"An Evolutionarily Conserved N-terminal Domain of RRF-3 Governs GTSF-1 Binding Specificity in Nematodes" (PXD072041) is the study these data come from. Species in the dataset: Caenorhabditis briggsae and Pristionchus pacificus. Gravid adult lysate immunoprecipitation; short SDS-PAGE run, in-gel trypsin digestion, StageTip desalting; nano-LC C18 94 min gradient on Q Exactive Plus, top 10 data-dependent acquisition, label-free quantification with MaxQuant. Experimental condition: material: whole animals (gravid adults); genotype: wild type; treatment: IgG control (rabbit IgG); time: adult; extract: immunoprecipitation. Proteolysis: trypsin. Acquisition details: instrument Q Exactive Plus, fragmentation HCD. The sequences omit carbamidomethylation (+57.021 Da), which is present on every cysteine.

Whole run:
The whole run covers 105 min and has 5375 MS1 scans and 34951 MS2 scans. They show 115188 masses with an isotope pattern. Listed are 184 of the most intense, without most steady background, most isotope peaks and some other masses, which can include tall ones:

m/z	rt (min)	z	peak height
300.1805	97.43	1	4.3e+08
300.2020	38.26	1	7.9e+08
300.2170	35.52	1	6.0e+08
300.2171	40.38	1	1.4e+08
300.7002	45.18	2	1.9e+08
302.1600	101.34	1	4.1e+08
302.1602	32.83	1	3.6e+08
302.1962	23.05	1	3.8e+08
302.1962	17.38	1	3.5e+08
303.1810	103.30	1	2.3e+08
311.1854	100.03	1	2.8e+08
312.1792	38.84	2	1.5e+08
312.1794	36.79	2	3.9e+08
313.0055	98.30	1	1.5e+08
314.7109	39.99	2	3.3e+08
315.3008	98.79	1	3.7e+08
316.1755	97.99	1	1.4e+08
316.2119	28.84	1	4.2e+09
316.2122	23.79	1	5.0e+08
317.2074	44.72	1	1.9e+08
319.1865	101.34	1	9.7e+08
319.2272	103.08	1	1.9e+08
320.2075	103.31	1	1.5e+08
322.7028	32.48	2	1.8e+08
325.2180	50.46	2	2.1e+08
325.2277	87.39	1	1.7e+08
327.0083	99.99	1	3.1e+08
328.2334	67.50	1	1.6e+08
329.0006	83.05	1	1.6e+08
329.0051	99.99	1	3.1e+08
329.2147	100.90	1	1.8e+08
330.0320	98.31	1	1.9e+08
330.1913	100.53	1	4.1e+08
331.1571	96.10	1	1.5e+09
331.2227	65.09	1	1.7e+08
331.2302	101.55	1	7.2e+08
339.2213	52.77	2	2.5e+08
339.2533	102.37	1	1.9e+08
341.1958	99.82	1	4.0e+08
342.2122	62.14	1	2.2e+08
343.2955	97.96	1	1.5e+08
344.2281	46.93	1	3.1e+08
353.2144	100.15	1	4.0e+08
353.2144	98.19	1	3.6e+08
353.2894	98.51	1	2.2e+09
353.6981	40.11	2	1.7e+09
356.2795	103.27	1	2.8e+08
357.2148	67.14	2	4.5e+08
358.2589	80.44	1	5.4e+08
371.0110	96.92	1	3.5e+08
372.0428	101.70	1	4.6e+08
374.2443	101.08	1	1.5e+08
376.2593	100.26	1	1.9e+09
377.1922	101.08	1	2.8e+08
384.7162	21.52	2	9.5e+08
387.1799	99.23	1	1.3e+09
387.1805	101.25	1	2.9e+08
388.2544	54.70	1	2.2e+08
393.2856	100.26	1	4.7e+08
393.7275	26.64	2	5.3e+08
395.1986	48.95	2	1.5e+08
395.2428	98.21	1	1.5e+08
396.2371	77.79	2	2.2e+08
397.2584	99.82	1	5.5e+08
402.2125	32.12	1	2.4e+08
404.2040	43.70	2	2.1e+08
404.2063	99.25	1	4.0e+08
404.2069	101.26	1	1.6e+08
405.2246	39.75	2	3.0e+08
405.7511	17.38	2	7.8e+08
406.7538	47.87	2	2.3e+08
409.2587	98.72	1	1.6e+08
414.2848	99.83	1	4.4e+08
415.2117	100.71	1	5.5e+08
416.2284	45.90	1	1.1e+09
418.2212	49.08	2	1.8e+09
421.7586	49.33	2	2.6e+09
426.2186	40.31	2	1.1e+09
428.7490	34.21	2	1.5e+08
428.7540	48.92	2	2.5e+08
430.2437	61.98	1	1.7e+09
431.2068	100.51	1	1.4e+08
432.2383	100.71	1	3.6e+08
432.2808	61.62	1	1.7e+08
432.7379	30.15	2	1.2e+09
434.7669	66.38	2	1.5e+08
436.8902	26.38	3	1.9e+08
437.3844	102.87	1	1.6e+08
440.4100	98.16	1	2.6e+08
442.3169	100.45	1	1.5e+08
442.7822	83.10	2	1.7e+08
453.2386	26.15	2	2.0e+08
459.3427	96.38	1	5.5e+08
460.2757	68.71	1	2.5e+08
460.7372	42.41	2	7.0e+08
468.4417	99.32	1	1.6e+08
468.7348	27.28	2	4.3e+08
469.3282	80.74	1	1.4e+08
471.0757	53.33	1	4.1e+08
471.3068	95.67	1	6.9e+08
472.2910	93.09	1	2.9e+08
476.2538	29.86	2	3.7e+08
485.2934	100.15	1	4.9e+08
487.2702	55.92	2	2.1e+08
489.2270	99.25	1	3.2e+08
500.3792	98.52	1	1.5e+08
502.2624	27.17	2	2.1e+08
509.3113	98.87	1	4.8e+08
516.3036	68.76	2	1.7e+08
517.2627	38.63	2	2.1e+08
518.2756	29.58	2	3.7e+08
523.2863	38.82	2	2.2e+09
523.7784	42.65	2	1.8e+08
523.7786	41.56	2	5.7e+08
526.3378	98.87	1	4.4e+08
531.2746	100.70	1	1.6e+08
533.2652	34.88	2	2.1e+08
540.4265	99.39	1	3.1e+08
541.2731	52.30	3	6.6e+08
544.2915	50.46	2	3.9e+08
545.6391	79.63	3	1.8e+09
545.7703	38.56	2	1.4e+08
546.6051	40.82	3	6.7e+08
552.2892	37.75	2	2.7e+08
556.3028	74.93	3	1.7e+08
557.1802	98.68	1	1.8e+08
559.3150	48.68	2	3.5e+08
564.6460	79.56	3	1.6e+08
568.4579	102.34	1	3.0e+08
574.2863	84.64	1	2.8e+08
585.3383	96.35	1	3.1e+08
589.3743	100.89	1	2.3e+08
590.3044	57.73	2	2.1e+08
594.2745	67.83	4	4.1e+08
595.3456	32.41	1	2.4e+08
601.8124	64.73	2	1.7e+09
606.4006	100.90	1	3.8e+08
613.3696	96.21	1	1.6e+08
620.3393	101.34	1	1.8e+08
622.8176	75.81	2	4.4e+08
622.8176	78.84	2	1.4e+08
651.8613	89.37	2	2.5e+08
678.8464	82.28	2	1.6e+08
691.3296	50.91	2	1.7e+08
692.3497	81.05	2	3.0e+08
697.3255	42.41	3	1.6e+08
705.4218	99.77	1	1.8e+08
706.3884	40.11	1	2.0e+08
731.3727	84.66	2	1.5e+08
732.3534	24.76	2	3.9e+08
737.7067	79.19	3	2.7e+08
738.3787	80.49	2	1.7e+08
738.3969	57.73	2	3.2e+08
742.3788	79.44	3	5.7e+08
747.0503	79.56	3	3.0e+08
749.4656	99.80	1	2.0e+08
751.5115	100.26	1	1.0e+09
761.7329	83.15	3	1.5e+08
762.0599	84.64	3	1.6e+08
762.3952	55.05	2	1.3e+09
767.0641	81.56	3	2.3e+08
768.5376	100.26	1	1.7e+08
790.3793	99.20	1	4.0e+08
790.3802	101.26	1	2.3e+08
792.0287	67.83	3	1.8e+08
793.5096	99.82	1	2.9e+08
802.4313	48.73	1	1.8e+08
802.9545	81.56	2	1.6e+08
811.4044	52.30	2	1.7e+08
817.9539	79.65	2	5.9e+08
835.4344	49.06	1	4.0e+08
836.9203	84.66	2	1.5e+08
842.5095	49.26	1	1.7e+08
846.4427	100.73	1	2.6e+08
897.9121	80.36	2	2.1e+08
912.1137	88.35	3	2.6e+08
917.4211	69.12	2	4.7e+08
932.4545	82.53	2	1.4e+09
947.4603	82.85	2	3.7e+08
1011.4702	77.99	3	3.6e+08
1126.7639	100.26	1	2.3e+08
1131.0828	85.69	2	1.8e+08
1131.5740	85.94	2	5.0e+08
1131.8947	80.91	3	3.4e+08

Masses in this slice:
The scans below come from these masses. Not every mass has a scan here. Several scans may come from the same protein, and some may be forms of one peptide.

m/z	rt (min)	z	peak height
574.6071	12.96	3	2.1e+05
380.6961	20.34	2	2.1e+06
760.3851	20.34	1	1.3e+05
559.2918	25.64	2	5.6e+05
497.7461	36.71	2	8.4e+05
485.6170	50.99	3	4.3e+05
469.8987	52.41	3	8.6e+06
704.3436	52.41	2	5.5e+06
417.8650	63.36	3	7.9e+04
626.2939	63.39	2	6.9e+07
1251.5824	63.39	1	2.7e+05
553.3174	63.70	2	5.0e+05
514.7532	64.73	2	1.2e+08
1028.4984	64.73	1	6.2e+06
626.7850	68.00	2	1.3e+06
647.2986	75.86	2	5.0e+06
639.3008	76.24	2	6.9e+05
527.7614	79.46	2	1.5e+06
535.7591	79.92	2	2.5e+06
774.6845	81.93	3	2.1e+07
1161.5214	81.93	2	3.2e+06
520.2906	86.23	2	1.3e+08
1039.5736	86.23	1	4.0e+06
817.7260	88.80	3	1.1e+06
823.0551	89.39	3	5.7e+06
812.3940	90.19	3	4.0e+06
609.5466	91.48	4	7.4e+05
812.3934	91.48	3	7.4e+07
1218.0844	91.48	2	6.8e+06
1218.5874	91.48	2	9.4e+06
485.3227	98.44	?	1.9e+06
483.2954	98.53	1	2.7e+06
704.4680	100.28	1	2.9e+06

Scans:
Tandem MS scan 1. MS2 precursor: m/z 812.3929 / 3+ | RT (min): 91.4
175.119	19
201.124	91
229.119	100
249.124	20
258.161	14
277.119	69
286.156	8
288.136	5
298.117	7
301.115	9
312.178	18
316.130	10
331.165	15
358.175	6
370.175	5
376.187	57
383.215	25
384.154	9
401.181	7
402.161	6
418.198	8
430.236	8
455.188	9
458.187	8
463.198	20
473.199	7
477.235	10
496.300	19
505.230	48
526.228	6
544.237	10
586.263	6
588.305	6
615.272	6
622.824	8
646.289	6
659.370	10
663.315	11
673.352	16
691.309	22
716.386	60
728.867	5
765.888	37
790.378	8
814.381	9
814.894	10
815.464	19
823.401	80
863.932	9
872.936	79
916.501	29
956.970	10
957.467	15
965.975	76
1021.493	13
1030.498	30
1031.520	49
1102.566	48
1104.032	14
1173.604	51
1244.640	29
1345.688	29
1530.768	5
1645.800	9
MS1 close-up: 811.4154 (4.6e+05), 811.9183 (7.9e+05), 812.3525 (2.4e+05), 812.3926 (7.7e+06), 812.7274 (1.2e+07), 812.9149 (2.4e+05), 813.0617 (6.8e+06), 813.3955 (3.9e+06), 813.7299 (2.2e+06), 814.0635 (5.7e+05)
Match: DLFEWVDGQTAAADTVGYLAHR (0.99)
Matched peaks: {"175.12": "y1", "201.12": "a2", "229.12": "b2", "249.12": "int. FE-CO", "258.16": "int. WV-CO", "277.12": "int. FE", "286.16": "int. WV", "288.14": "int. EW-CO", "298.12": "int. EW-H2O", "301.12": "int. DGQ", "312.18": "y2", "316.13": "int. EW", "358.18": "b3-H2O", "376.19": "b3", "383.22": "y3", "401.18": "int. WVD", "402.16": "int. DGQT", "463.20": "int. FEW", "477.24": "a4", "496.30": "y4", "505.23": "b4", "622.82": "y12^2", "663.32": "a5", "673.35": "y13^2", "691.31": "b5", "716.39": "y6", "728.87": "y14-NH3^2", "765.89": "y15^2", "790.38": "b6", "814.89": "y16-NH3^2", "823.40": "y16^2", "863.93": "y17-H2O^2", "872.94": "y17^2", "916.50": "y8", "956.97": "y18-H2O^2", "957.47": "y18-NH3^2", "965.98": "y18^2", "1021.49": "y19-H2O^2", "1030.50": "y19^2", "1031.52": "y9", "1102.57": "y10", "1104.03": "y20^2", "1173.60": "y11", "1244.64": "y12", "1345.69": "y13", "1530.77": "y15", "1645.80": "y16"}

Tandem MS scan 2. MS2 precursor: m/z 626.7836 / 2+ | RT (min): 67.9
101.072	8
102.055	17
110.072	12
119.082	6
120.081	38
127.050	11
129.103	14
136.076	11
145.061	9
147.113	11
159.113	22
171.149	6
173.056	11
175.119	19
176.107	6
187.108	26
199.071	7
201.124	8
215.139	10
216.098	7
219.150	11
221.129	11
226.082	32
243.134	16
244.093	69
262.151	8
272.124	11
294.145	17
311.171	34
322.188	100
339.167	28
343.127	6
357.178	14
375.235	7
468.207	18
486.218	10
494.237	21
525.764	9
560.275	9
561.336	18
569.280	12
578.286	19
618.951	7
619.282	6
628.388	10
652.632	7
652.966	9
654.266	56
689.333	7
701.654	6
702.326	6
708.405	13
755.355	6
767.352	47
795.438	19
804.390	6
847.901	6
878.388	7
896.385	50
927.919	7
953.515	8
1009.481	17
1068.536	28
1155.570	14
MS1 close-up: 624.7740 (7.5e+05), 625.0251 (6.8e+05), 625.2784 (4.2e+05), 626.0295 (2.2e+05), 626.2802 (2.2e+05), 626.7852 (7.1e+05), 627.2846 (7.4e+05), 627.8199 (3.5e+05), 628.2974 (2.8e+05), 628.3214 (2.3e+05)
Match: ENIEICGN[+0.9840]FR (0.99)
Matched peaks: {"102.06": "a1", "120.08": "imm F", "145.06": "int. GN[+0.9840]-CO", "173.06": "int. GN[+0.9840]", "175.12": "y1", "215.14": "int. IE-CO", "216.10": "a2", "226.08": "b2-H2O", "243.13": "int. IE", "244.09": "b2", "322.19": "y2", "339.17": "b3-H2O", "357.18": "b3", "468.21": "b4-H2O", "486.22": "b4", "494.24": "y4", "654.27": "y5", "767.35": "y6", "878.39": "y7-H2O", "1009.48": "y8"}

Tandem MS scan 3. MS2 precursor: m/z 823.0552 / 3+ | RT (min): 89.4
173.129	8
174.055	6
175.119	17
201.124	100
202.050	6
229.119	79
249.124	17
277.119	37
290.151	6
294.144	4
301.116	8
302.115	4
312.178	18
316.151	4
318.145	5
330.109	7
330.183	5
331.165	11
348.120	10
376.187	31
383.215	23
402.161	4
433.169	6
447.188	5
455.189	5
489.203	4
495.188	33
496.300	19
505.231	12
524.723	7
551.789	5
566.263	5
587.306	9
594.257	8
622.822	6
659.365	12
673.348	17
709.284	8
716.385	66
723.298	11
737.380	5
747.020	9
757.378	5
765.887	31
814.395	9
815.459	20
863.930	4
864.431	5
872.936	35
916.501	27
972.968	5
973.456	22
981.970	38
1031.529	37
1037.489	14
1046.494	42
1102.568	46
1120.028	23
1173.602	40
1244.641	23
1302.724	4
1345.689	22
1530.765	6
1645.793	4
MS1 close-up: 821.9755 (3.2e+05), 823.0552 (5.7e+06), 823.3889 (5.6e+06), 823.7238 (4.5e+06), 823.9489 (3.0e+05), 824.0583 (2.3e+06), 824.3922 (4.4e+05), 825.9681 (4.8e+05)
Compared with scan 1, the neutral mass is about 31.99 Da heavier. The peaks in common include scan 1's y12, y12^2, y13, y13^2, y15, y15^2, y16 and y17^2. Moved by the same mass, divided by the ion's charge: that scan's b5 to 723.30, y18^2 to 981.97, y19^2 to 1046.49, y20^2 to 1120.03.
Match: DLFEW[+31.9898]VDGQTAAADTVGYLAHR (0.90)
Matched peaks: {"175.12": "y1", "201.12": "a2", "229.12": "b2", "249.12": "int. FE-CO", "277.12": "int. FE", "290.15": "int. W[+31.9898]V-CO", "301.12": "int. DGQ", "312.18": "y2", "316.15": "int. DTV", "318.15": "int. W[+31.9898]V", "330.11": "int. EW[+31.9898]-H2O", "330.18": "y5^2", "348.12": "int. EW[+31.9898]", "376.19": "b3", "383.22": "y3", "402.16": "int. DGQT", "433.17": "int. W[+31.9898]VD", "447.19": "int. EW[+31.9898]V", "495.19": "int. FEW[+31.9898]", "496.30": "y4", "505.23": "b4", "551.79": "y10^2", "587.31": "y11^2", "594.26": "int. FEW[+31.9898]V", "622.82": "y12^2", "659.37": "y5", "673.35": "y13^2", "716.39": "y6", "723.30": "b5", "737.38": "y14^2", "747.02": "y20^3", "757.38": "y15-NH3^2", "765.89": "y15^2", "814.40": "y16-H2O^2", "815.46": "y7", "863.93": "y17-H2O^2", "864.43": "y17-H2O^2 13C", "872.94": "y17^2", "916.50": "y8", "972.97": "y18-H2O^2", "973.46": "y18-NH3^2", "981.97": "y18^2", "1031.53": "y9", "1037.49": "y19-H2O^2", "1046.49": "y19^2", "1102.57": "y10", "1120.03": "y20^2", "1173.60": "y11", "1244.64": "y12", "1345.69": "y13", "1530.77": "y15", "1645.79": "y16"}

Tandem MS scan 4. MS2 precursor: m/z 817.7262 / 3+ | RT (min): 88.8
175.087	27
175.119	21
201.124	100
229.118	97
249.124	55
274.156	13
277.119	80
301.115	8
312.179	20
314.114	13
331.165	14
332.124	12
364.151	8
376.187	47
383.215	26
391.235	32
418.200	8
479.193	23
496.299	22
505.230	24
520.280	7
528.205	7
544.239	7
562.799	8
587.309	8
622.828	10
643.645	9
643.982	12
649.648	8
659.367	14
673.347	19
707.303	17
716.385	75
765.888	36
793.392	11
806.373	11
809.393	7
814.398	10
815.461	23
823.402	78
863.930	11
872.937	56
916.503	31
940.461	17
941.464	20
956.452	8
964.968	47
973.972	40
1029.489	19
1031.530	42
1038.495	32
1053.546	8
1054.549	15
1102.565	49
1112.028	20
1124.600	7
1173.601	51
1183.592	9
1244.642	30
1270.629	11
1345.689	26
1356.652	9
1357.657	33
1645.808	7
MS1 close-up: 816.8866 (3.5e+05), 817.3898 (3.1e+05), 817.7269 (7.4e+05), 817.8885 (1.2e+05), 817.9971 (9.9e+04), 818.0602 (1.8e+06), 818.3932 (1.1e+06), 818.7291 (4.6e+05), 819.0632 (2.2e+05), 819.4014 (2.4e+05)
Compared with scan 1, the neutral mass is about 16.00 Da heavier. The peaks in common include that scan's y12, y12^2, y13, y13^2, y15^2, y16, y16^2 and y17^2. Moved by the same mass, divided by the ion's charge: scan 1's b5 to 707.30, b6 to 806.37, y18^2 to 973.97, y19^2 to 1038.50, y20^2 to 1112.03.
Match: DLFEW[+15.9949]VDGQTAAADTVGYLAHR (0.90)
Matched peaks: {"175.12": "y1", "201.12": "a2", "229.12": "b2", "249.12": "int. FE-CO", "277.12": "int. FE", "301.12": "int. DGQ", "312.18": "y2", "314.11": "int. EW[+15.9949]-H2O", "332.12": "int. EW[+15.9949]", "376.19": "b3", "383.22": "y3", "479.19": "int. FEW[+15.9949]", "496.30": "y4", "505.23": "b4", "587.31": "y11^2", "622.83": "y12^2", "659.37": "y5", "673.35": "y13^2", "707.30": "b5", "716.39": "y6", "765.89": "y15^2", "806.37": "b6", "814.40": "y16-H2O^2", "815.46": "y7", "823.40": "y16^2", "863.93": "y17-H2O^2", "872.94": "y17^2", "916.50": "y8", "964.97": "y18-H2O^2", "973.97": "y18^2", "1029.49": "y19-H2O^2", "1031.53": "y9", "1038.50": "y19^2", "1102.57": "y10", "1112.03": "y20^2", "1173.60": "y11", "1244.64": "y12", "1345.69": "y13", "1645.81": "y16"}

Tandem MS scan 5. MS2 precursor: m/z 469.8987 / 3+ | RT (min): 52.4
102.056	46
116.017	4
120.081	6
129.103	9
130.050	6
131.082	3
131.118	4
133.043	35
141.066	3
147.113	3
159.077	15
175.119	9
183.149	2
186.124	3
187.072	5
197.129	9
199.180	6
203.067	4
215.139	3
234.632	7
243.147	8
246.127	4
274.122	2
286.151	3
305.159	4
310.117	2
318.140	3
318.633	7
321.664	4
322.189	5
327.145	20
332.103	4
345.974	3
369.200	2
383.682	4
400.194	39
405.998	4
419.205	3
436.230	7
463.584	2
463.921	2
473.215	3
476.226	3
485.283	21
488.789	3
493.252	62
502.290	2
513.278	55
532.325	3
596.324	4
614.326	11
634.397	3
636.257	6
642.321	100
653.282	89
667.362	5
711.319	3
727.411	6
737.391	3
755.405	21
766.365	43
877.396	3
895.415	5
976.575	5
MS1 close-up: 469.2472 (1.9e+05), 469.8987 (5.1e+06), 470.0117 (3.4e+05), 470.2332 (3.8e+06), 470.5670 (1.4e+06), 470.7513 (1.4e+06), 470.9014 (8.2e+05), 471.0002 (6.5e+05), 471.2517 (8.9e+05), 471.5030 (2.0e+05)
Match: RENIEICGNFR (0.99)
Matched peaks: {"102.06": "imm E", "120.08": "imm F", "133.04": "imm C(cam)", "175.12": "y1", "246.13": "int. IC-CO", "274.12": "int. IC", "286.15": "b2", "305.16": "y2-NH3", "318.63": "y5-NH3^2", "321.66": "b5^2", "322.19": "y2", "327.15": "y5^2", "332.10": "int. CGN", "369.20": "b6-H2O^2", "400.19": "b3", "419.21": "y3-NH3", "436.23": "y3", "476.23": "y4-NH3", "485.28": "a4", "493.25": "y4", "513.28": "b4", "614.33": "a5", "636.26": "y5-NH3", "642.32": "b5", "653.28": "y5", "727.41": "a6", "737.39": "b6-H2O", "755.41": "b6", "766.37": "y6", "877.40": "y7-H2O", "895.42": "y7"}

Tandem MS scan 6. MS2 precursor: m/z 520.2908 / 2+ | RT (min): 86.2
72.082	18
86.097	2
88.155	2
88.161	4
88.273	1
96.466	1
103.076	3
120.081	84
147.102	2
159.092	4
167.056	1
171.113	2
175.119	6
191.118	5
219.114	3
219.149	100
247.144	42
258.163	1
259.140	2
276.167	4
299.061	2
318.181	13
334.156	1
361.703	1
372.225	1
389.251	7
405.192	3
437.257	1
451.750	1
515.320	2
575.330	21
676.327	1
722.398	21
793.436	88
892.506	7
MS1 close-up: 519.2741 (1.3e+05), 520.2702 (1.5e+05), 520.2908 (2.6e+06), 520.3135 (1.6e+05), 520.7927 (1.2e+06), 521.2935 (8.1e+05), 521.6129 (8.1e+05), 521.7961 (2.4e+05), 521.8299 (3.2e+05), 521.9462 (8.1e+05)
Match: FVAFWITR (0.99)
Matched peaks: {"72.08": "imm V", "86.10": "imm L/I", "120.08": "imm F", "159.09": "imm W", "171.11": "int. VA", "175.12": "y1", "191.12": "int. AF-CO", "219.11": "int. AF", "219.15": "a2", "247.14": "b2", "259.14": "y2-NH3", "276.17": "y2", "318.18": "b3", "334.16": "int. FW", "361.70": "y5^2", "372.23": "y3-NH3", "389.25": "y3", "405.19": "int. AFW", "575.33": "y4", "722.40": "y5", "793.44": "y6", "892.51": "y7"}

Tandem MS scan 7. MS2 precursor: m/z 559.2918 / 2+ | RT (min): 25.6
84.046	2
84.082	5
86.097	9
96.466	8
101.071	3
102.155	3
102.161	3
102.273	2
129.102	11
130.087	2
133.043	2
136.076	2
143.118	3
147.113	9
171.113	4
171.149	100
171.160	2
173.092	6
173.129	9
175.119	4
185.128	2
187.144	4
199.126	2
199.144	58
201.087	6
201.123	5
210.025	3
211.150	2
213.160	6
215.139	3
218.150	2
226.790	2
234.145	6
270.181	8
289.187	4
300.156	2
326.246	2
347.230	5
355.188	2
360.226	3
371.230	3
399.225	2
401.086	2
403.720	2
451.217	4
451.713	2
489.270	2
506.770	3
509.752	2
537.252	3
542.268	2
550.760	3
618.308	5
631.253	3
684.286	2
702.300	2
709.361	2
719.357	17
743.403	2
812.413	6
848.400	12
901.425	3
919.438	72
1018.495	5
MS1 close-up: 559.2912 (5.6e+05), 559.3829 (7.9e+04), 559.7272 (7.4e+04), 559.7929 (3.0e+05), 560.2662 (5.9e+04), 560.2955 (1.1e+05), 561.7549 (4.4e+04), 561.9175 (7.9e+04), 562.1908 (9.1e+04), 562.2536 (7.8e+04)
Match: VVAETEEAAAK (0.99)
Matched peaks: {"84.05": "imm E-H2O", "84.08": "imm K-NH3", "129.10": "y1-H2O", "130.09": "y1-NH3", "143.12": "int. VA-CO", "147.11": "y1", "171.11": "int. VA", "171.15": "a2", "173.09": "int. AE-CO", "199.14": "b2", "201.09": "int. AE", "201.12": "y2-NH3", "218.15": "y2", "270.18": "b3", "289.19": "y3", "300.16": "int. VAE", "360.23": "y4", "371.23": "a4", "399.23": "b4", "451.22": "y9-H2O^2", "451.71": "y9-NH3^2", "489.27": "y5", "509.75": "y10^2", "618.31": "y6", "719.36": "y7", "848.40": "y8", "901.43": "y9-H2O", "919.44": "y9"}

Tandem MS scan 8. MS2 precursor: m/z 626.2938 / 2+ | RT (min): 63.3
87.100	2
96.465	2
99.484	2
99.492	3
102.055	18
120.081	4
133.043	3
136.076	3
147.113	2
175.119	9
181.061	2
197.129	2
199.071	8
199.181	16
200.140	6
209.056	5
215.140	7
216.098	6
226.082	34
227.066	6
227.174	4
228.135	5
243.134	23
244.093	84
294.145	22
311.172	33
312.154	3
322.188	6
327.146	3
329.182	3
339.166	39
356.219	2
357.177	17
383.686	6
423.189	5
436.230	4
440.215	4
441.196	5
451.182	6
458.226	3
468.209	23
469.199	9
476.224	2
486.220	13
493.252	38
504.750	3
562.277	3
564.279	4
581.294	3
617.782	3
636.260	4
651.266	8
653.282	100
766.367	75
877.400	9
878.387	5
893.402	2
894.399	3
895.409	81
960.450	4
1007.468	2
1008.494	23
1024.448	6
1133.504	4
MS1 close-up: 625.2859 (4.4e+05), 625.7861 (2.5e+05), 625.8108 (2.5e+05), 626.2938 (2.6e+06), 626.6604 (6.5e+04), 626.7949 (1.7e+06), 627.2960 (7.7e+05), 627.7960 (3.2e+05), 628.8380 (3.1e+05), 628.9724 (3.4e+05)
Relative to scan 2, this peptide measures about 0.98 Da lighter. Recurring here: that scan's b2, b3, b4, y1 and y2. Moved by the same mass: that scan's y4 to 493.25, y5 to 653.28, y6 to 766.37, y8 to 1008.49.
Match: ENIEICGNFR (0.99)
Matched peaks: {"102.06": "a1", "120.08": "imm F", "133.04": "imm C(cam)", "175.12": "y1", "200.14": "int. NI-CO", "215.14": "int. IE-CO", "216.10": "a2", "226.08": "b2-H2O", "227.07": "b2-NH3", "228.14": "int. NI", "243.13": "int. IE", "244.09": "b2", "322.19": "y2", "327.15": "y5^2", "329.18": "a3", "339.17": "b3-H2O", "356.22": "int. IEI", "357.18": "b3", "383.69": "y6^2", "436.23": "y3", "458.23": "a4", "468.21": "b4-H2O", "476.22": "y4-NH3", "486.22": "b4", "493.25": "y4", "504.75": "y8^2", "581.29": "b5-H2O", "617.78": "prec-NH3^2", "636.26": "y5-NH3", "653.28": "y5", "766.37": "y6", "877.40": "y7-H2O", "878.39": "y7-NH3", "895.41": "y7", "1008.49": "y8"}

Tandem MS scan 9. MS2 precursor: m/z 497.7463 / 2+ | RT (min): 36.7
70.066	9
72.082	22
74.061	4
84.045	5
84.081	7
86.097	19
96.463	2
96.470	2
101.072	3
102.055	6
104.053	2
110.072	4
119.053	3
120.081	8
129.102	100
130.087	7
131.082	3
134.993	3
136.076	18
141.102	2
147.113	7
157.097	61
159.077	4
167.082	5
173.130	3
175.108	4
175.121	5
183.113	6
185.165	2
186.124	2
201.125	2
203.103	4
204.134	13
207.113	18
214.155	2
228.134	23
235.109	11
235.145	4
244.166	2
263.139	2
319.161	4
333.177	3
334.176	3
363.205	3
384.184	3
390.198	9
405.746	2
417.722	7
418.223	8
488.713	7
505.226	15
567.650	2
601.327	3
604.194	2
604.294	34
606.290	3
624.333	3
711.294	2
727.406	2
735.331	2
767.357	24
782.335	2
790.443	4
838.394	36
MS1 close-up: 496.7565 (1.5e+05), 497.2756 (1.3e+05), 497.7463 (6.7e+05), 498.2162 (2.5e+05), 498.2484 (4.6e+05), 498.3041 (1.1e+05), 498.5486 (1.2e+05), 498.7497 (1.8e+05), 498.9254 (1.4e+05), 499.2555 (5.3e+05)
Match: GVAYVDADGK (0.99)
Matched peaks: {"72.08": "imm V", "84.08": "imm K-NH3", "129.10": "a2", "130.09": "y1-NH3", "136.08": "imm Y", "147.11": "y1", "157.10": "b2", "186.12": "y2-H2O", "204.13": "y2", "207.11": "int. AY-CO", "228.13": "b3", "235.11": "int. AY", "235.15": "int. YV-CO", "263.14": "int. YV", "319.16": "y3", "334.18": "int. VAY", "384.18": "y7^2", "390.20": "y4", "505.23": "y5", "604.29": "y6", "767.36": "y7", "838.39": "y8"}

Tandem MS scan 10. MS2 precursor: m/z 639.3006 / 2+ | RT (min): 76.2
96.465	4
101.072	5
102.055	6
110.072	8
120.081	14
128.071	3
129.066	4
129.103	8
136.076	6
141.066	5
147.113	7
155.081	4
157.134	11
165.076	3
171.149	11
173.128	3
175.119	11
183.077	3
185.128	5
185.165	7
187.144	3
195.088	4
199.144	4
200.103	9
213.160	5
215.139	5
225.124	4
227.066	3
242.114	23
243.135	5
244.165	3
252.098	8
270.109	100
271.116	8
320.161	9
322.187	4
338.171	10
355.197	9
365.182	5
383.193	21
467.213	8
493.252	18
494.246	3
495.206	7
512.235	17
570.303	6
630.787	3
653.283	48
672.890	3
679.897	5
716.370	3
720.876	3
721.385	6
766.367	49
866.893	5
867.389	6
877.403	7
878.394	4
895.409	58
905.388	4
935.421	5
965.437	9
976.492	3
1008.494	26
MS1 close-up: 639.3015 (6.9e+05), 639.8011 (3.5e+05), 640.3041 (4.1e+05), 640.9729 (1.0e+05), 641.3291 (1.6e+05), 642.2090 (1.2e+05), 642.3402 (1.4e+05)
Against scan 8, the neutral mass is about 26.01 Da heavier. The peaks in common include that scan's y1, y2, y4, y5, y6, y7 and y8. Shifted by that mass: scan 8's b2 to 270.11, b3 to 383.19, b4 to 512.24.
Match: [+26.0157]-ENIEICGNFR (0.85)
Matched peaks: {"102.06": "imm E", "120.08": "imm F", "128.07": "a1", "175.12": "y1", "215.14": "int. IE-CO", "225.12": "int. IE-H2O", "242.11": "a2", "243.14": "int. IE", "252.10": "b2-H2O", "270.11": "b2", "322.19": "y2", "355.20": "a3", "365.18": "b3-H2O", "383.19": "b3", "493.25": "y4", "495.21": "b4-NH3", "512.24": "b4", "630.79": "prec-NH3^2", "653.28": "y5", "766.37": "y6", "877.40": "y7-H2O", "895.41": "y7", "1008.49": "y8"}

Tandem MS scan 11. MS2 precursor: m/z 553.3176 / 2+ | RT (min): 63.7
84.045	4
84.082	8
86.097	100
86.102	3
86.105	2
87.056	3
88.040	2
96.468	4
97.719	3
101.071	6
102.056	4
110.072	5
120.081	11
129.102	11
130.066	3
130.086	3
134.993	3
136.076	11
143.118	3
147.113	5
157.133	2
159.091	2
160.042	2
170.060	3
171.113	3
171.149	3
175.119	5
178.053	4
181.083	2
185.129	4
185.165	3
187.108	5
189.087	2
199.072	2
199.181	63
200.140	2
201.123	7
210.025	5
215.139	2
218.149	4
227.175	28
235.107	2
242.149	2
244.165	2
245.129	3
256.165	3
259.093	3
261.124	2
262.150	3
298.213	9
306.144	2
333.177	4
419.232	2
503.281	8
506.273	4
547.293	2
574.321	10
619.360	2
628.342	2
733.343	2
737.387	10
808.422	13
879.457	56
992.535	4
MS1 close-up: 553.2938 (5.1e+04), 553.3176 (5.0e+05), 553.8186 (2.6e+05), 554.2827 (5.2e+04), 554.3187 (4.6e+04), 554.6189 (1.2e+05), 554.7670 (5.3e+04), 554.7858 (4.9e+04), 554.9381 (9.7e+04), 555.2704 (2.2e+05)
Match: IIAAYAGLDAK (0.99)
Matched peaks: {"84.08": "imm K-NH3", "86.10": "imm L/I", "88.04": "imm D", "129.10": "y1-H2O", "130.09": "y1-NH3", "136.08": "imm Y", "143.12": "int. GL-CO", "147.11": "y1", "157.13": "int. IA-CO", "171.11": "int. GL", "185.13": "int. IA", "199.18": "a2", "200.14": "y2-H2O", "201.12": "y2-NH3", "218.15": "y2", "227.18": "b2", "235.11": "int. AY", "242.15": "int. AGL", "256.17": "int. IAA", "298.21": "b3", "306.14": "int. AAY", "333.18": "y3", "419.23": "int. IAAY", "503.28": "y5", "574.32": "y6", "737.39": "y7", "808.42": "y8", "879.46": "y9", "992.54": "y10"}

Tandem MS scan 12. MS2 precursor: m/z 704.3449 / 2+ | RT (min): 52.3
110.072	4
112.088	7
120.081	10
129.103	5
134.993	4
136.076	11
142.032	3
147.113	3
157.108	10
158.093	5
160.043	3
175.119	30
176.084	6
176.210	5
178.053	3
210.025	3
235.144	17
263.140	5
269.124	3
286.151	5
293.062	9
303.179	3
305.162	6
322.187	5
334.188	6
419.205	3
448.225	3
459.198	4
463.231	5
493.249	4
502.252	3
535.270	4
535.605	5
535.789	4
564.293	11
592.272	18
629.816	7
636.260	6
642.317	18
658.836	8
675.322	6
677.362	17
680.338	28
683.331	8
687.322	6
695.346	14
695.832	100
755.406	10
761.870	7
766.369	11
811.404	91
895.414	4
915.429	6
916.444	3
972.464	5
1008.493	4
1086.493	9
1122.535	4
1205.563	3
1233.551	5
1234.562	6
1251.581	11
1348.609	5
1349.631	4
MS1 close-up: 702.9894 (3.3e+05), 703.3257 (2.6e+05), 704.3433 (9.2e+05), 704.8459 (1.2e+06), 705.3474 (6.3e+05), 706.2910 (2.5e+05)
The same neutral mass as scan 5, in a different charge state and at about the same time. Recurring here: that scan's b2, b5, b6, y1, y2, y4, y6 and y7.
Match: RENIEICGNFR (0.99)
Matched peaks: {"112.09": "imm R-NH3", "120.08": "imm F", "157.11": "y1-H2O", "158.09": "y1-NH3", "175.12": "y1", "269.12": "b2-NH3", "286.15": "b2", "305.16": "y2-NH3", "322.19": "y2", "419.21": "y3-NH3", "493.25": "y4", "636.26": "y5-NH3", "642.32": "b5", "695.35": "prec-H2O^2", "695.83": "prec-NH3^2", "755.41": "b6", "766.37": "y6", "895.41": "y7", "915.43": "b7", "972.46": "b8", "1008.49": "y8", "1086.49": "b9", "1122.54": "y9", "1233.55": "b10", "1234.56": "y10-NH3", "1251.58": "y10"}

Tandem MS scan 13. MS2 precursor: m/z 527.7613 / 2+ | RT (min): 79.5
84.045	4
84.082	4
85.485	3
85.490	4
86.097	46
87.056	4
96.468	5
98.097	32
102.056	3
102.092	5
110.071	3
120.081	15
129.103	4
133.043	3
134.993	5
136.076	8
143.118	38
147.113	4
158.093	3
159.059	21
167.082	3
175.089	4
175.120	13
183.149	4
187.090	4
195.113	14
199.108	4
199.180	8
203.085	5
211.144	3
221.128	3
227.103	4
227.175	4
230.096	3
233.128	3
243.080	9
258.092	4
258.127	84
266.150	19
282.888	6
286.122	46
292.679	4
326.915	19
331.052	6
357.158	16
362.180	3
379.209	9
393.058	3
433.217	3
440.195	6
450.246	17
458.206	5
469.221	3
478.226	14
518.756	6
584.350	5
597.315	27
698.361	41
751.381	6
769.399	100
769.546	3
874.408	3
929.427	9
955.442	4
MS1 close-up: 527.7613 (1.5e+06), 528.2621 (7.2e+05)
Match: [+26.0157]-VCATFAGFR (0.90)
Matched peaks: {"98.10": "a1", "120.08": "imm F", "133.04": "imm C(cam)", "158.09": "y1-NH3", "175.12": "y1", "258.13": "a2", "286.12": "b2", "357.16": "b3", "362.18": "y3-NH3", "379.21": "y3", "433.22": "y4-NH3", "440.20": "b4-H2O", "450.25": "y4", "458.21": "b4", "518.76": "prec-H2O^2", "597.32": "y5", "698.36": "y6", "769.40": "y7", "929.43": "y8"}

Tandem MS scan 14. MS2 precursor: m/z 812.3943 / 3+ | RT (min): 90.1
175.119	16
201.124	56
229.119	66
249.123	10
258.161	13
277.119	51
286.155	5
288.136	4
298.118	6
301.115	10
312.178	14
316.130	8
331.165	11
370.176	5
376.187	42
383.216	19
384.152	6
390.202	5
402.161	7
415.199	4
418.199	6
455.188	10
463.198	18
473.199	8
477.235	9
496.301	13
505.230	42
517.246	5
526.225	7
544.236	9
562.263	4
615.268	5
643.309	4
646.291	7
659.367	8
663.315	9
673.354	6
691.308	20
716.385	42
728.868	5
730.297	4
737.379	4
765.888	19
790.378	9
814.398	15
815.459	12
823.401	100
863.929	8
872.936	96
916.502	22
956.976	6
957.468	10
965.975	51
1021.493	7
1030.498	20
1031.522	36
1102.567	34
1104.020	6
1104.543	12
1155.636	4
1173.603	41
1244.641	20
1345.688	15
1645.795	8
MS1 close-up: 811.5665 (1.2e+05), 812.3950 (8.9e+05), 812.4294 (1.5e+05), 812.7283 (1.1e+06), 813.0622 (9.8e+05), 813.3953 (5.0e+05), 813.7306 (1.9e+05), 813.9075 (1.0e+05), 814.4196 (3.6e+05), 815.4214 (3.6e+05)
Same precursor as scan 1. The peaks in common include that scan's y13, y13^2, y15^2, y16, y16^2, y17^2, y18^2 and y19^2.
Match: DLFEWVDGQTAAADTVGYLAHR (0.99)
Matched peaks: {"175.12": "y1", "201.12": "a2", "229.12": "b2", "249.12": "int. FE-CO", "258.16": "int. WV-CO", "277.12": "int. FE", "286.16": "int. WV", "288.14": "int. EW-CO", "298.12": "int. EW-H2O", "301.12": "int. DGQ", "312.18": "y2", "316.13": "int. EW", "376.19": "b3", "383.22": "y3", "390.20": "int. LFE", "402.16": "int. DGQT", "415.20": "int. EWV", "463.20": "int. FEW", "477.24": "a4", "496.30": "y4", "505.23": "b4", "562.26": "int. FEWV", "659.37": "y5", "663.32": "a5", "673.35": "y13^2", "691.31": "b5", "716.39": "y6", "728.87": "y14-NH3^2", "737.38": "y14^2", "765.89": "y15^2", "790.38": "b6", "814.40": "y16-H2O^2", "815.46": "y7", "823.40": "y16^2", "863.93": "y17-H2O^2", "872.94": "y17^2", "916.50": "y8", "956.98": "y18-H2O^2", "957.47": "y18-NH3^2", "965.98": "y18^2", "1021.49": "y19-H2O^2", "1030.50": "y19^2", "1031.52": "y9", "1102.57": "y10", "1173.60": "y11", "1244.64": "y12", "1345.69": "y13", "1645.80": "y16"}

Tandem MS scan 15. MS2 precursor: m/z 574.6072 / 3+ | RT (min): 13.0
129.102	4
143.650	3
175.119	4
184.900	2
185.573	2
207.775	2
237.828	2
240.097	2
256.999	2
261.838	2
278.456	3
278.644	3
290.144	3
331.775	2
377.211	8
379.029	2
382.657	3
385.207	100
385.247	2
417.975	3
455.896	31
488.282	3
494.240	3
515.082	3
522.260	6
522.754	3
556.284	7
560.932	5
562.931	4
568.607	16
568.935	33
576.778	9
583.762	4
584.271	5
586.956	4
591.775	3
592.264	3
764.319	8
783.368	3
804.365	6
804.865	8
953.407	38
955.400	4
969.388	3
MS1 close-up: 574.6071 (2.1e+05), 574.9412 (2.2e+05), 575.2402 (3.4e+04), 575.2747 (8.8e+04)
Match: no peptide assigned

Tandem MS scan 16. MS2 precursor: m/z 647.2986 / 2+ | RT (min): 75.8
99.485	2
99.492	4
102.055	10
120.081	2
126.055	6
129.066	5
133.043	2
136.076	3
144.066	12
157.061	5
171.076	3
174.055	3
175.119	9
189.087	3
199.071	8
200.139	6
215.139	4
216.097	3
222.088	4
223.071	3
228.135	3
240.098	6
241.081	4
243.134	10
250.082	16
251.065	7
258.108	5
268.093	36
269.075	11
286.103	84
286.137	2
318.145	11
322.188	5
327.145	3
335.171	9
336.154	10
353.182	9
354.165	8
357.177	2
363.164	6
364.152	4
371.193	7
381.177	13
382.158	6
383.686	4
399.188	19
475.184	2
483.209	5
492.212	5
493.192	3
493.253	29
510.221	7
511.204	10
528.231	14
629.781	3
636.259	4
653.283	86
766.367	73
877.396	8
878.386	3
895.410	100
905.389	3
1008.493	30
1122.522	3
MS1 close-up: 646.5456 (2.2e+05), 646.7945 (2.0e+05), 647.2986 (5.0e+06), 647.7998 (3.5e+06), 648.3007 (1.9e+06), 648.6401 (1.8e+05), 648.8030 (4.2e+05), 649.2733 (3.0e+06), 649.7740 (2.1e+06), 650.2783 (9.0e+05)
Compared with scan 8, this peptide measures about 42.01 Da heavier. Recurring here: scan 8's y2, y4, y5, y5^2, y6, y6^2, y7 and y8. Moved by the same mass: that scan's b2 to 286.10, b3 to 399.19, b4 to 528.23.
Match: [+42.0106]-ENIEICGNFR (0.50)
Matched peaks: {"102.06": "imm E", "120.08": "imm F", "133.04": "imm C(cam)", "144.07": "a1", "175.12": "y1", "200.14": "int. NI-CO", "215.14": "int. IE-CO", "228.14": "int. NI", "243.13": "int. IE", "258.11": "a2", "268.09": "b2-H2O", "269.08": "b2-NH3", "286.10": "b2", "322.19": "y2", "327.15": "y5^2", "357.18": "int. NIE", "371.19": "a3", "381.18": "b3-H2O", "382.16": "b3-NH3", "383.69": "y6^2", "399.19": "b3", "493.25": "y4", "510.22": "b4-H2O", "511.20": "b4-NH3", "528.23": "b4", "636.26": "y5-NH3", "653.28": "y5", "766.37": "y6", "877.40": "y7-H2O", "878.39": "y7-NH3", "895.41": "y7", "1008.49": "y8"}

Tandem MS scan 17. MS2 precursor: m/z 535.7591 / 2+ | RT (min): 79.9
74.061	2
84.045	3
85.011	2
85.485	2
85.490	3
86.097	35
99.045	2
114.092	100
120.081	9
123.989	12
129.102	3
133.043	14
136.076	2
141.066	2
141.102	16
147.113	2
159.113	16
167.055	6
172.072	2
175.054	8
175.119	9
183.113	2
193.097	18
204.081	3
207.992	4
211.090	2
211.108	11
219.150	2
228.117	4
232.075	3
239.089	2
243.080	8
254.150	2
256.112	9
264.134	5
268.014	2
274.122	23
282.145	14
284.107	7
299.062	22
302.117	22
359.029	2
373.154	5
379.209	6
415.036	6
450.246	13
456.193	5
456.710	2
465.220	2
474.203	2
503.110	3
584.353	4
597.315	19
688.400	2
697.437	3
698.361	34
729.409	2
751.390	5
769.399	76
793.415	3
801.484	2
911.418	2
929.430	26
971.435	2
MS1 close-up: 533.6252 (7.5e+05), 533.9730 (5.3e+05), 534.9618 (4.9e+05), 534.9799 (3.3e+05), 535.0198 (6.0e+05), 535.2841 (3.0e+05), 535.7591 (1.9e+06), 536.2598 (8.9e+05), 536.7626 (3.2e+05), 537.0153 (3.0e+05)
Relative to scan 13, this peptide measures about 16.00 Da heavier. Shared peaks include scan 13's y1, y3, y4, y5, y6, y7 and y8. Shifted by that mass: that scan's b2 to 302.12, b3 to 373.15, b4 to 474.20.
Match: [+42.0106]-VCATFAGFR (0.80)
Matched peaks: {"74.06": "imm T", "114.09": "a1", "120.08": "imm F", "133.04": "imm C(cam)", "175.12": "y1", "204.08": "int. CA-CO", "232.08": "int. CA", "274.12": "a2", "284.11": "b2-H2O", "302.12": "b2", "373.15": "b3", "379.21": "y3", "450.25": "y4", "456.19": "b4-H2O", "456.71": "y8-NH3^2", "465.22": "y8^2", "474.20": "b4", "597.32": "y5", "698.36": "y6", "751.39": "y7-H2O", "769.40": "y7", "911.42": "y8-H2O", "929.43": "y8"}

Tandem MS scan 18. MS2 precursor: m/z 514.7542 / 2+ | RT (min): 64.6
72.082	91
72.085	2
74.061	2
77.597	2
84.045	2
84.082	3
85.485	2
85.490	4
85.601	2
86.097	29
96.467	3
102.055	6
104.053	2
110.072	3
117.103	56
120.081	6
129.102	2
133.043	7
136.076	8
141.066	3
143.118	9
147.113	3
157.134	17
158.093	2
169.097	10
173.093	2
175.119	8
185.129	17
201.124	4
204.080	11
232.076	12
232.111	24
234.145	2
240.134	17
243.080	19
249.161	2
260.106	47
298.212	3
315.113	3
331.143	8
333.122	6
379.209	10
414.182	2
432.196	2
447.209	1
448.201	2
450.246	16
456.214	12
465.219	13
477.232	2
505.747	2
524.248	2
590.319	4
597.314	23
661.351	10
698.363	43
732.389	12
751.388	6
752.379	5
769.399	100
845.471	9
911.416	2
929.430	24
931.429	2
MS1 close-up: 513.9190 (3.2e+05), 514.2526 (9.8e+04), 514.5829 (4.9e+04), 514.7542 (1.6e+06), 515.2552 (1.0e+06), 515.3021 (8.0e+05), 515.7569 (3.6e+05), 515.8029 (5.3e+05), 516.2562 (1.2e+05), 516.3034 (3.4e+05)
Compared with scan 13, the neutral mass is about 26.01 Da lighter. Recurring here: scan 13's y1, y3, y4, y5, y6, y7 and y8. Moved by the same mass: scan 13's b2 to 260.11, b3 to 331.14, b4 to 432.20.
Match: VCATFAGFR (0.99)
Matched peaks: {"72.08": "imm V", "74.06": "imm T", "120.08": "imm F", "133.04": "imm C(cam)", "158.09": "y1-NH3", "173.09": "int. AT", "175.12": "y1", "204.08": "int. CA-CO", "232.08": "int. CA", "232.11": "a2", "260.11": "b2", "315.11": "int. CAT-H2O", "331.14": "b3", "333.12": "int. CAT", "379.21": "y3", "414.18": "b4-H2O", "432.20": "b4", "450.25": "y4", "456.21": "y8-H2O^2", "465.22": "y8^2", "505.75": "prec-H2O^2", "597.31": "y5", "698.36": "y6", "751.39": "y7-H2O", "752.38": "y7-NH3", "769.40": "y7", "911.42": "y8-H2O", "929.43": "y8"}

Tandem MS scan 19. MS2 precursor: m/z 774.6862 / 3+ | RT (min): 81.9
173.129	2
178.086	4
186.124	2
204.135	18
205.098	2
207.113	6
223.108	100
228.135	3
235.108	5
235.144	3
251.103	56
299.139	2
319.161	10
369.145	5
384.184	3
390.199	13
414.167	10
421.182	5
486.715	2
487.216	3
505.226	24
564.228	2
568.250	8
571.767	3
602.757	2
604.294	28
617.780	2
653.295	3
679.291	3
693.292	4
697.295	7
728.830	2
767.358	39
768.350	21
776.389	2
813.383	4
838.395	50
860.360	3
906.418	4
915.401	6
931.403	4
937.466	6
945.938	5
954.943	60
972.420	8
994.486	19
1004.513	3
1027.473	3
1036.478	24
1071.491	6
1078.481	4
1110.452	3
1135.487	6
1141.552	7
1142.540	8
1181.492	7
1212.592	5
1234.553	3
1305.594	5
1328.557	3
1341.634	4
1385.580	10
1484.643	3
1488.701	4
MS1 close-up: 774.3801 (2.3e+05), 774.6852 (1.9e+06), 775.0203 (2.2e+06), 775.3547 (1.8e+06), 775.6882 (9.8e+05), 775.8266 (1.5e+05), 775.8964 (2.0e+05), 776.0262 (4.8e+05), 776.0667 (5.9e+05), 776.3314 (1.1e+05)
Compared with scan 9, this peptide measures about 1327.56 Da heavier. The peaks in common include that scan's y2, y3, y4, y5, y6, y7, y7^2 and y8. Shifted by that mass: scan 9's b2 to 1484.64 (b13 here).
Match: SYYPGEHFEAFGVAYVDADGK (0.99)
Matched peaks: {"186.12": "y2-H2O", "204.14": "y2", "205.10": "int. FG", "207.11": "int. AY-CO", "223.11": "a2", "228.14": "int. GVA", "235.11": "int. AY", "251.10": "b2", "319.16": "y3", "384.18": "y7^2", "390.20": "y4", "414.17": "b3", "421.18": "int. PGEH", "487.22": "y5-H2O", "505.23": "y5", "568.25": "int. PGEHF", "604.29": "y6", "693.29": "b12^2", "697.30": "int. PGEHFE", "767.36": "y7", "813.38": "y15^2", "838.40": "y8", "906.42": "y17^2", "937.47": "y9", "945.94": "y18-H2O^2", "954.94": "y18^2", "994.49": "y10", "1027.47": "y19-H2O^2", "1036.48": "y19^2", "1110.45": "b9", "1141.55": "y11", "1181.49": "b10", "1212.59": "y12", "1328.56": "b11", "1341.63": "y13", "1385.58": "b12", "1484.64": "b13", "1488.70": "y14"}

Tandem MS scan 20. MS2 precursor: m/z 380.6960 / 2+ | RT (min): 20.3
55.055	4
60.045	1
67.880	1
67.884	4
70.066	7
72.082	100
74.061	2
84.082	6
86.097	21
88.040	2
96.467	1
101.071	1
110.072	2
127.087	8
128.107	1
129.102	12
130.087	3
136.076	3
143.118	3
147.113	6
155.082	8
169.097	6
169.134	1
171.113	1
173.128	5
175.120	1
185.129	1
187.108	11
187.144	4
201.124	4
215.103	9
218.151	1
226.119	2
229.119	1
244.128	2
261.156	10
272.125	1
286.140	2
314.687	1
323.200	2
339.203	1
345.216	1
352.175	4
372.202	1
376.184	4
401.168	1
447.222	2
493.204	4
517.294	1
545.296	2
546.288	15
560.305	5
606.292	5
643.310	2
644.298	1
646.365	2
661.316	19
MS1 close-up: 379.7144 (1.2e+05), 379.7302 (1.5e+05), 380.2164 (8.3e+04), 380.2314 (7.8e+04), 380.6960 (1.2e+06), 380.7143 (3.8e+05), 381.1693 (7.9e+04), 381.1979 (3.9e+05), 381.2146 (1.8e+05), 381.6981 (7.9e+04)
Match: VDGLDNK (0.99)
Matched peaks: {"72.08": "imm V", "84.08": "imm K-NH3", "86.10": "imm L/I", "88.04": "imm D", "129.10": "y1-H2O", "130.09": "y1-NH3", "143.12": "int. GL-CO", "147.11": "y1", "171.11": "int. GL", "187.11": "a2", "201.12": "int. LD-CO", "215.10": "b2", "229.12": "int. LD", "244.13": "a3", "261.16": "y2", "272.13": "b3", "286.14": "int. DGL", "376.18": "y3", "401.17": "int. DGLD", "546.29": "y5", "643.31": "y6-H2O", "661.32": "y6"}

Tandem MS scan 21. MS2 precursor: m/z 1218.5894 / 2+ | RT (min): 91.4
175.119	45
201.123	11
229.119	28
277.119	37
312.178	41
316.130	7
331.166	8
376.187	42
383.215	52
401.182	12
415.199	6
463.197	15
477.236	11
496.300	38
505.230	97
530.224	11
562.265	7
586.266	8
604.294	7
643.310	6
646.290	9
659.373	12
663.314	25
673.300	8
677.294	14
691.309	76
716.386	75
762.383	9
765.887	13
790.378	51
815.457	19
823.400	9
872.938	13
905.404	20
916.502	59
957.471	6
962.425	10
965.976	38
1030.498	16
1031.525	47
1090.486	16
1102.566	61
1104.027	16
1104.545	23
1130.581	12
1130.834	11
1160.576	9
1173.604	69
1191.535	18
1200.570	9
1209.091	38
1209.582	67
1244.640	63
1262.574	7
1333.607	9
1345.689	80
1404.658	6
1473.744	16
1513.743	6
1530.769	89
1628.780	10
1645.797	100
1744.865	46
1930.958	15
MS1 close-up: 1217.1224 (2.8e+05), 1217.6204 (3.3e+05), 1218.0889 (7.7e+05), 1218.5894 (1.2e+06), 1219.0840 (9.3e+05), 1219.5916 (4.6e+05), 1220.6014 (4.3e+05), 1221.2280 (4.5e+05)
Match: DLFEWVDGQTAAADTVGYLAHR via the M+1 peak (0.99)
Matched peaks: {"175.12": "y1", "201.12": "a2", "229.12": "b2", "277.12": "int. FE", "312.18": "y2", "316.13": "int. EW", "376.19": "b3", "383.22": "y3", "401.18": "int. WVD", "415.20": "int. EWV", "463.20": "int. FEW", "477.24": "a4", "496.30": "y4", "505.23": "b4", "530.22": "int. EWVD", "562.27": "int. FEWV", "663.31": "a5", "673.30": "b5-H2O", "691.31": "b5", "716.39": "y6", "762.38": "a6", "765.89": "y15^2", "790.38": "b6", "815.46": "y7", "823.40": "y16^2", "872.94": "y17^2", "905.40": "b7", "916.50": "y8", "957.47": "y18-NH3^2", "962.43": "b8", "965.98": "y18^2", "1030.50": "y19^2", "1031.53": "y9", "1090.49": "b9", "1102.57": "y10", "1104.03": "y20^2", "1160.58": "y21^2", "1173.60": "y11", "1191.54": "b10", "1209.09": "prec-H2O^2", "1209.58": "prec-NH3^2", "1244.64": "y12", "1262.57": "b11", "1333.61": "b12", "1345.69": "y13", "1404.66": "b13", "1473.74": "y14", "1513.74": "y15-NH3", "1530.77": "y15", "1628.78": "y16-NH3", "1645.80": "y16", "1744.87": "y17", "1930.96": "y18"}

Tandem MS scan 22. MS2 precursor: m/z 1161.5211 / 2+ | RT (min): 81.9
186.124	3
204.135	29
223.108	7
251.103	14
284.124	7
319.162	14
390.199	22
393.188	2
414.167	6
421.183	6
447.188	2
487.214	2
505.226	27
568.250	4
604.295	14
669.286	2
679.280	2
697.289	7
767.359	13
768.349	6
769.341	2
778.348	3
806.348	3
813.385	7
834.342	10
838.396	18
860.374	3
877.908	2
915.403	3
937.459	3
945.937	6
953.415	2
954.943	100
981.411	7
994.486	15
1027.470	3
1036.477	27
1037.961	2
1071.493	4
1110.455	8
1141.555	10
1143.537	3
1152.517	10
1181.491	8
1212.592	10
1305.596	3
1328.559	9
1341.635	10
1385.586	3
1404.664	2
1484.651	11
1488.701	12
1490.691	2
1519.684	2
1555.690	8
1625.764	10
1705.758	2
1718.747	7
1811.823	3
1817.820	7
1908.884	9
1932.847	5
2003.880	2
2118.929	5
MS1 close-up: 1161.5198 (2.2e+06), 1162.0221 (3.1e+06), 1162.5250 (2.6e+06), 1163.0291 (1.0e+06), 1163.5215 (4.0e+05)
Same neutral mass as scan 19, in a different charge state and at about the same time. Shared peaks include that scan's y10, y11, y12, y13, y14, y15^2, y18^2 and y19^2.
Match: SYYPGEHFEAFGVAYVDADGK (0.99)
Matched peaks: {"186.12": "y2-H2O", "204.14": "y2", "223.11": "a2", "251.10": "b2", "284.12": "int. PGE", "319.16": "y3", "390.20": "y4", "414.17": "b3", "421.18": "int. PGEH", "447.19": "int. YPGE", "487.21": "y5-H2O", "505.23": "y5", "568.25": "int. PGEHF", "604.30": "y6", "669.29": "a6", "679.28": "b6-H2O", "697.29": "b6", "767.36": "y7", "769.34": "b14-H2O^2", "778.35": "b14^2", "806.35": "a7", "813.39": "y15^2", "834.34": "b7", "838.40": "y8", "877.91": "y16^2", "937.46": "y9", "945.94": "y18-H2O^2", "953.42": "a8", "954.94": "y18^2", "981.41": "b8", "994.49": "y10", "1027.47": "y19-H2O^2", "1036.48": "y19^2", "1110.46": "b9", "1141.56": "y11", "1152.52": "prec-H2O^2", "1181.49": "b10", "1212.59": "y12", "1328.56": "b11", "1341.64": "y13", "1385.59": "b12", "1484.65": "b13", "1488.70": "y14", "1555.69": "b14", "1625.76": "y15", "1718.75": "b15", "1811.82": "y17", "1817.82": "b16", "1908.88": "y18", "1932.85": "b17", "2003.88": "b18", "2118.93": "b19"}

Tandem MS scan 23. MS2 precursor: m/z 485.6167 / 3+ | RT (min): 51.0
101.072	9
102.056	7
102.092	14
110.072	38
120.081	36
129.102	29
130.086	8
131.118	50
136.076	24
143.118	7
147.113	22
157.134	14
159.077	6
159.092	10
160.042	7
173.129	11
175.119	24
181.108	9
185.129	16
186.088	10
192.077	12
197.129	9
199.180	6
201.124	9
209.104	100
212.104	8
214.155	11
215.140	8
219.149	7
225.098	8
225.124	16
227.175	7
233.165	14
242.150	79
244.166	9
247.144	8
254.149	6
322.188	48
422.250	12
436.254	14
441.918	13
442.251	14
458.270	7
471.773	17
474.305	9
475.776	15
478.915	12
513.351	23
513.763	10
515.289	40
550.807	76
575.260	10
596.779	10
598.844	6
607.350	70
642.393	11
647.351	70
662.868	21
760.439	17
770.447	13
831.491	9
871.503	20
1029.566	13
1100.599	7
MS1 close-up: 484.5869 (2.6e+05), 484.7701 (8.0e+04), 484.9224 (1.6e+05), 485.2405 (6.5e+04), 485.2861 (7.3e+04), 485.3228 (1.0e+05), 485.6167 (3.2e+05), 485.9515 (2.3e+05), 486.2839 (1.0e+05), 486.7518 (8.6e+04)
Match: LQIASATQEPLKR (0.99)
Matched peaks: {"101.07": "imm Q", "102.06": "imm E", "175.12": "y1", "214.16": "a2", "225.12": "b2-NH3", "242.15": "b2", "436.25": "y7^2", "471.77": "y8^2", "513.35": "y4", "515.29": "y9^2", "550.81": "y10^2", "607.35": "y11^2", "642.39": "y5", "662.87": "y12-NH3^2", "770.45": "y6", "871.50": "y7", "1029.57": "y9", "1100.60": "y10"}

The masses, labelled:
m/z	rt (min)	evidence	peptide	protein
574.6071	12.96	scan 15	unknown	-
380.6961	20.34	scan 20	VDGLDNK	Uncharacterized protein (A0A2A6BKQ8)
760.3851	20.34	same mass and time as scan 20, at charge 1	VDGLDNK	Uncharacterized protein (A0A2A6BKQ8)
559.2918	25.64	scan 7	VVAETEEAAAK	Hydrolase (A0A2A6B4K0)
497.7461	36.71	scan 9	GVAYVDADGK	Uncharacterized protein (A0A2A6BKQ8)
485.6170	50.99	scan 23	LQIASATQEPLKR	Hydrolase (A0A2A6B4K0)
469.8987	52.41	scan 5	RENIEICGNFR	Uncharacterized protein (A0A2A6BKQ8)
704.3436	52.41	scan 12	RENIEICGNFR	Uncharacterized protein (A0A2A6BKQ8)
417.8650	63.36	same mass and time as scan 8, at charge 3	ENIEICGNFR	Uncharacterized protein (A0A2A6BKQ8)
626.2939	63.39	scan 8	ENIEICGNFR	Uncharacterized protein (A0A2A6BKQ8)
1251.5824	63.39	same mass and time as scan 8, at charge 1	ENIEICGNFR	Uncharacterized protein (A0A2A6BKQ8)
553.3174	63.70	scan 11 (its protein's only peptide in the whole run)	IIAAYAGLDAK	H15 domain-containing protein (A0A2A6C4V8) (rests on one peptide)
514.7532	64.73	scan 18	VCATFAGFR	Uncharacterized protein (A0A2A6BKQ8)
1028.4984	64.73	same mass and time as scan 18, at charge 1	VCATFAGFR	Uncharacterized protein (A0A2A6BKQ8)
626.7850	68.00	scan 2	ENIEICGN[+0.9840]FR	Uncharacterized protein (A0A2A6BKQ8)
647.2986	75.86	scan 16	[+42.0106]-ENIEICGNFR (uncertain)	Uncharacterized protein (A0A2A6BKQ8), if the peptide is right
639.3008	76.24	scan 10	[+26.0157]-ENIEICGNFR	Uncharacterized protein (A0A2A6BKQ8)
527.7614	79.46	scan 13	[+26.0157]-VCATFAGFR	Uncharacterized protein (A0A2A6BKQ8)
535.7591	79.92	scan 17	[+42.0106]-VCATFAGFR (uncertain)	Uncharacterized protein (A0A2A6BKQ8), if the peptide is right
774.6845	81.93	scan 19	SYYPGEHFEAFGVAYVDADGK	Uncharacterized protein (A0A2A6BKQ8)
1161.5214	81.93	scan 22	SYYPGEHFEAFGVAYVDADGK	Uncharacterized protein (A0A2A6BKQ8)
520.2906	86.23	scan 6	FVAFWITR	Uncharacterized protein (A0A2A6BKQ8)
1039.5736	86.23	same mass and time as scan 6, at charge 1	FVAFWITR	Uncharacterized protein (A0A2A6BKQ8)
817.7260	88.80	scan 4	DLFEW[+15.9949]VDGQTAAADTVGYLAHR	Uncharacterized protein (A0A2A6BKQ8)
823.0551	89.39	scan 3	DLFEW[+31.9898]VDGQTAAADTVGYLAHR	Uncharacterized protein (A0A2A6BKQ8)
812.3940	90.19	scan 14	DLFEWVDGQTAAADTVGYLAHR	Uncharacterized protein (A0A2A6BKQ8)
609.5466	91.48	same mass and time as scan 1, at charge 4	DLFEWVDGQTAAADTVGYLAHR	Uncharacterized protein (A0A2A6BKQ8)
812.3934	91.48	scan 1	DLFEWVDGQTAAADTVGYLAHR	Uncharacterized protein (A0A2A6BKQ8)
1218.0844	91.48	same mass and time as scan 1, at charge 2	DLFEWVDGQTAAADTVGYLAHR	Uncharacterized protein (A0A2A6BKQ8)
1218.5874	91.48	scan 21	DLFEWVDGQTAAADTVGYLAHR via the M+1 peak	Uncharacterized protein (A0A2A6BKQ8)
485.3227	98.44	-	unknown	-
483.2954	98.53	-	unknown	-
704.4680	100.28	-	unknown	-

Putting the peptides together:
- Scans 1, 2, 3, 4, 5, 6, 8, 9, 10, 12, 13, 14, 18, 19, 20, 21 and 22: 8 peptides of Uncharacterized protein (WBGene00113968, A0A2A6BKQ8, Pristionchus pacificus). These scans cover residues 79-134 and 146-167 of its 344 residues. Scans 16 and 17 may belong here too.
- Scans 7 and 23: 2 peptides of Hydrolase (WBGene00107094, A0A2A6B4K0, Pristionchus pacificus). These scans cover residues 414-426 and 523-533 of its 817 residues.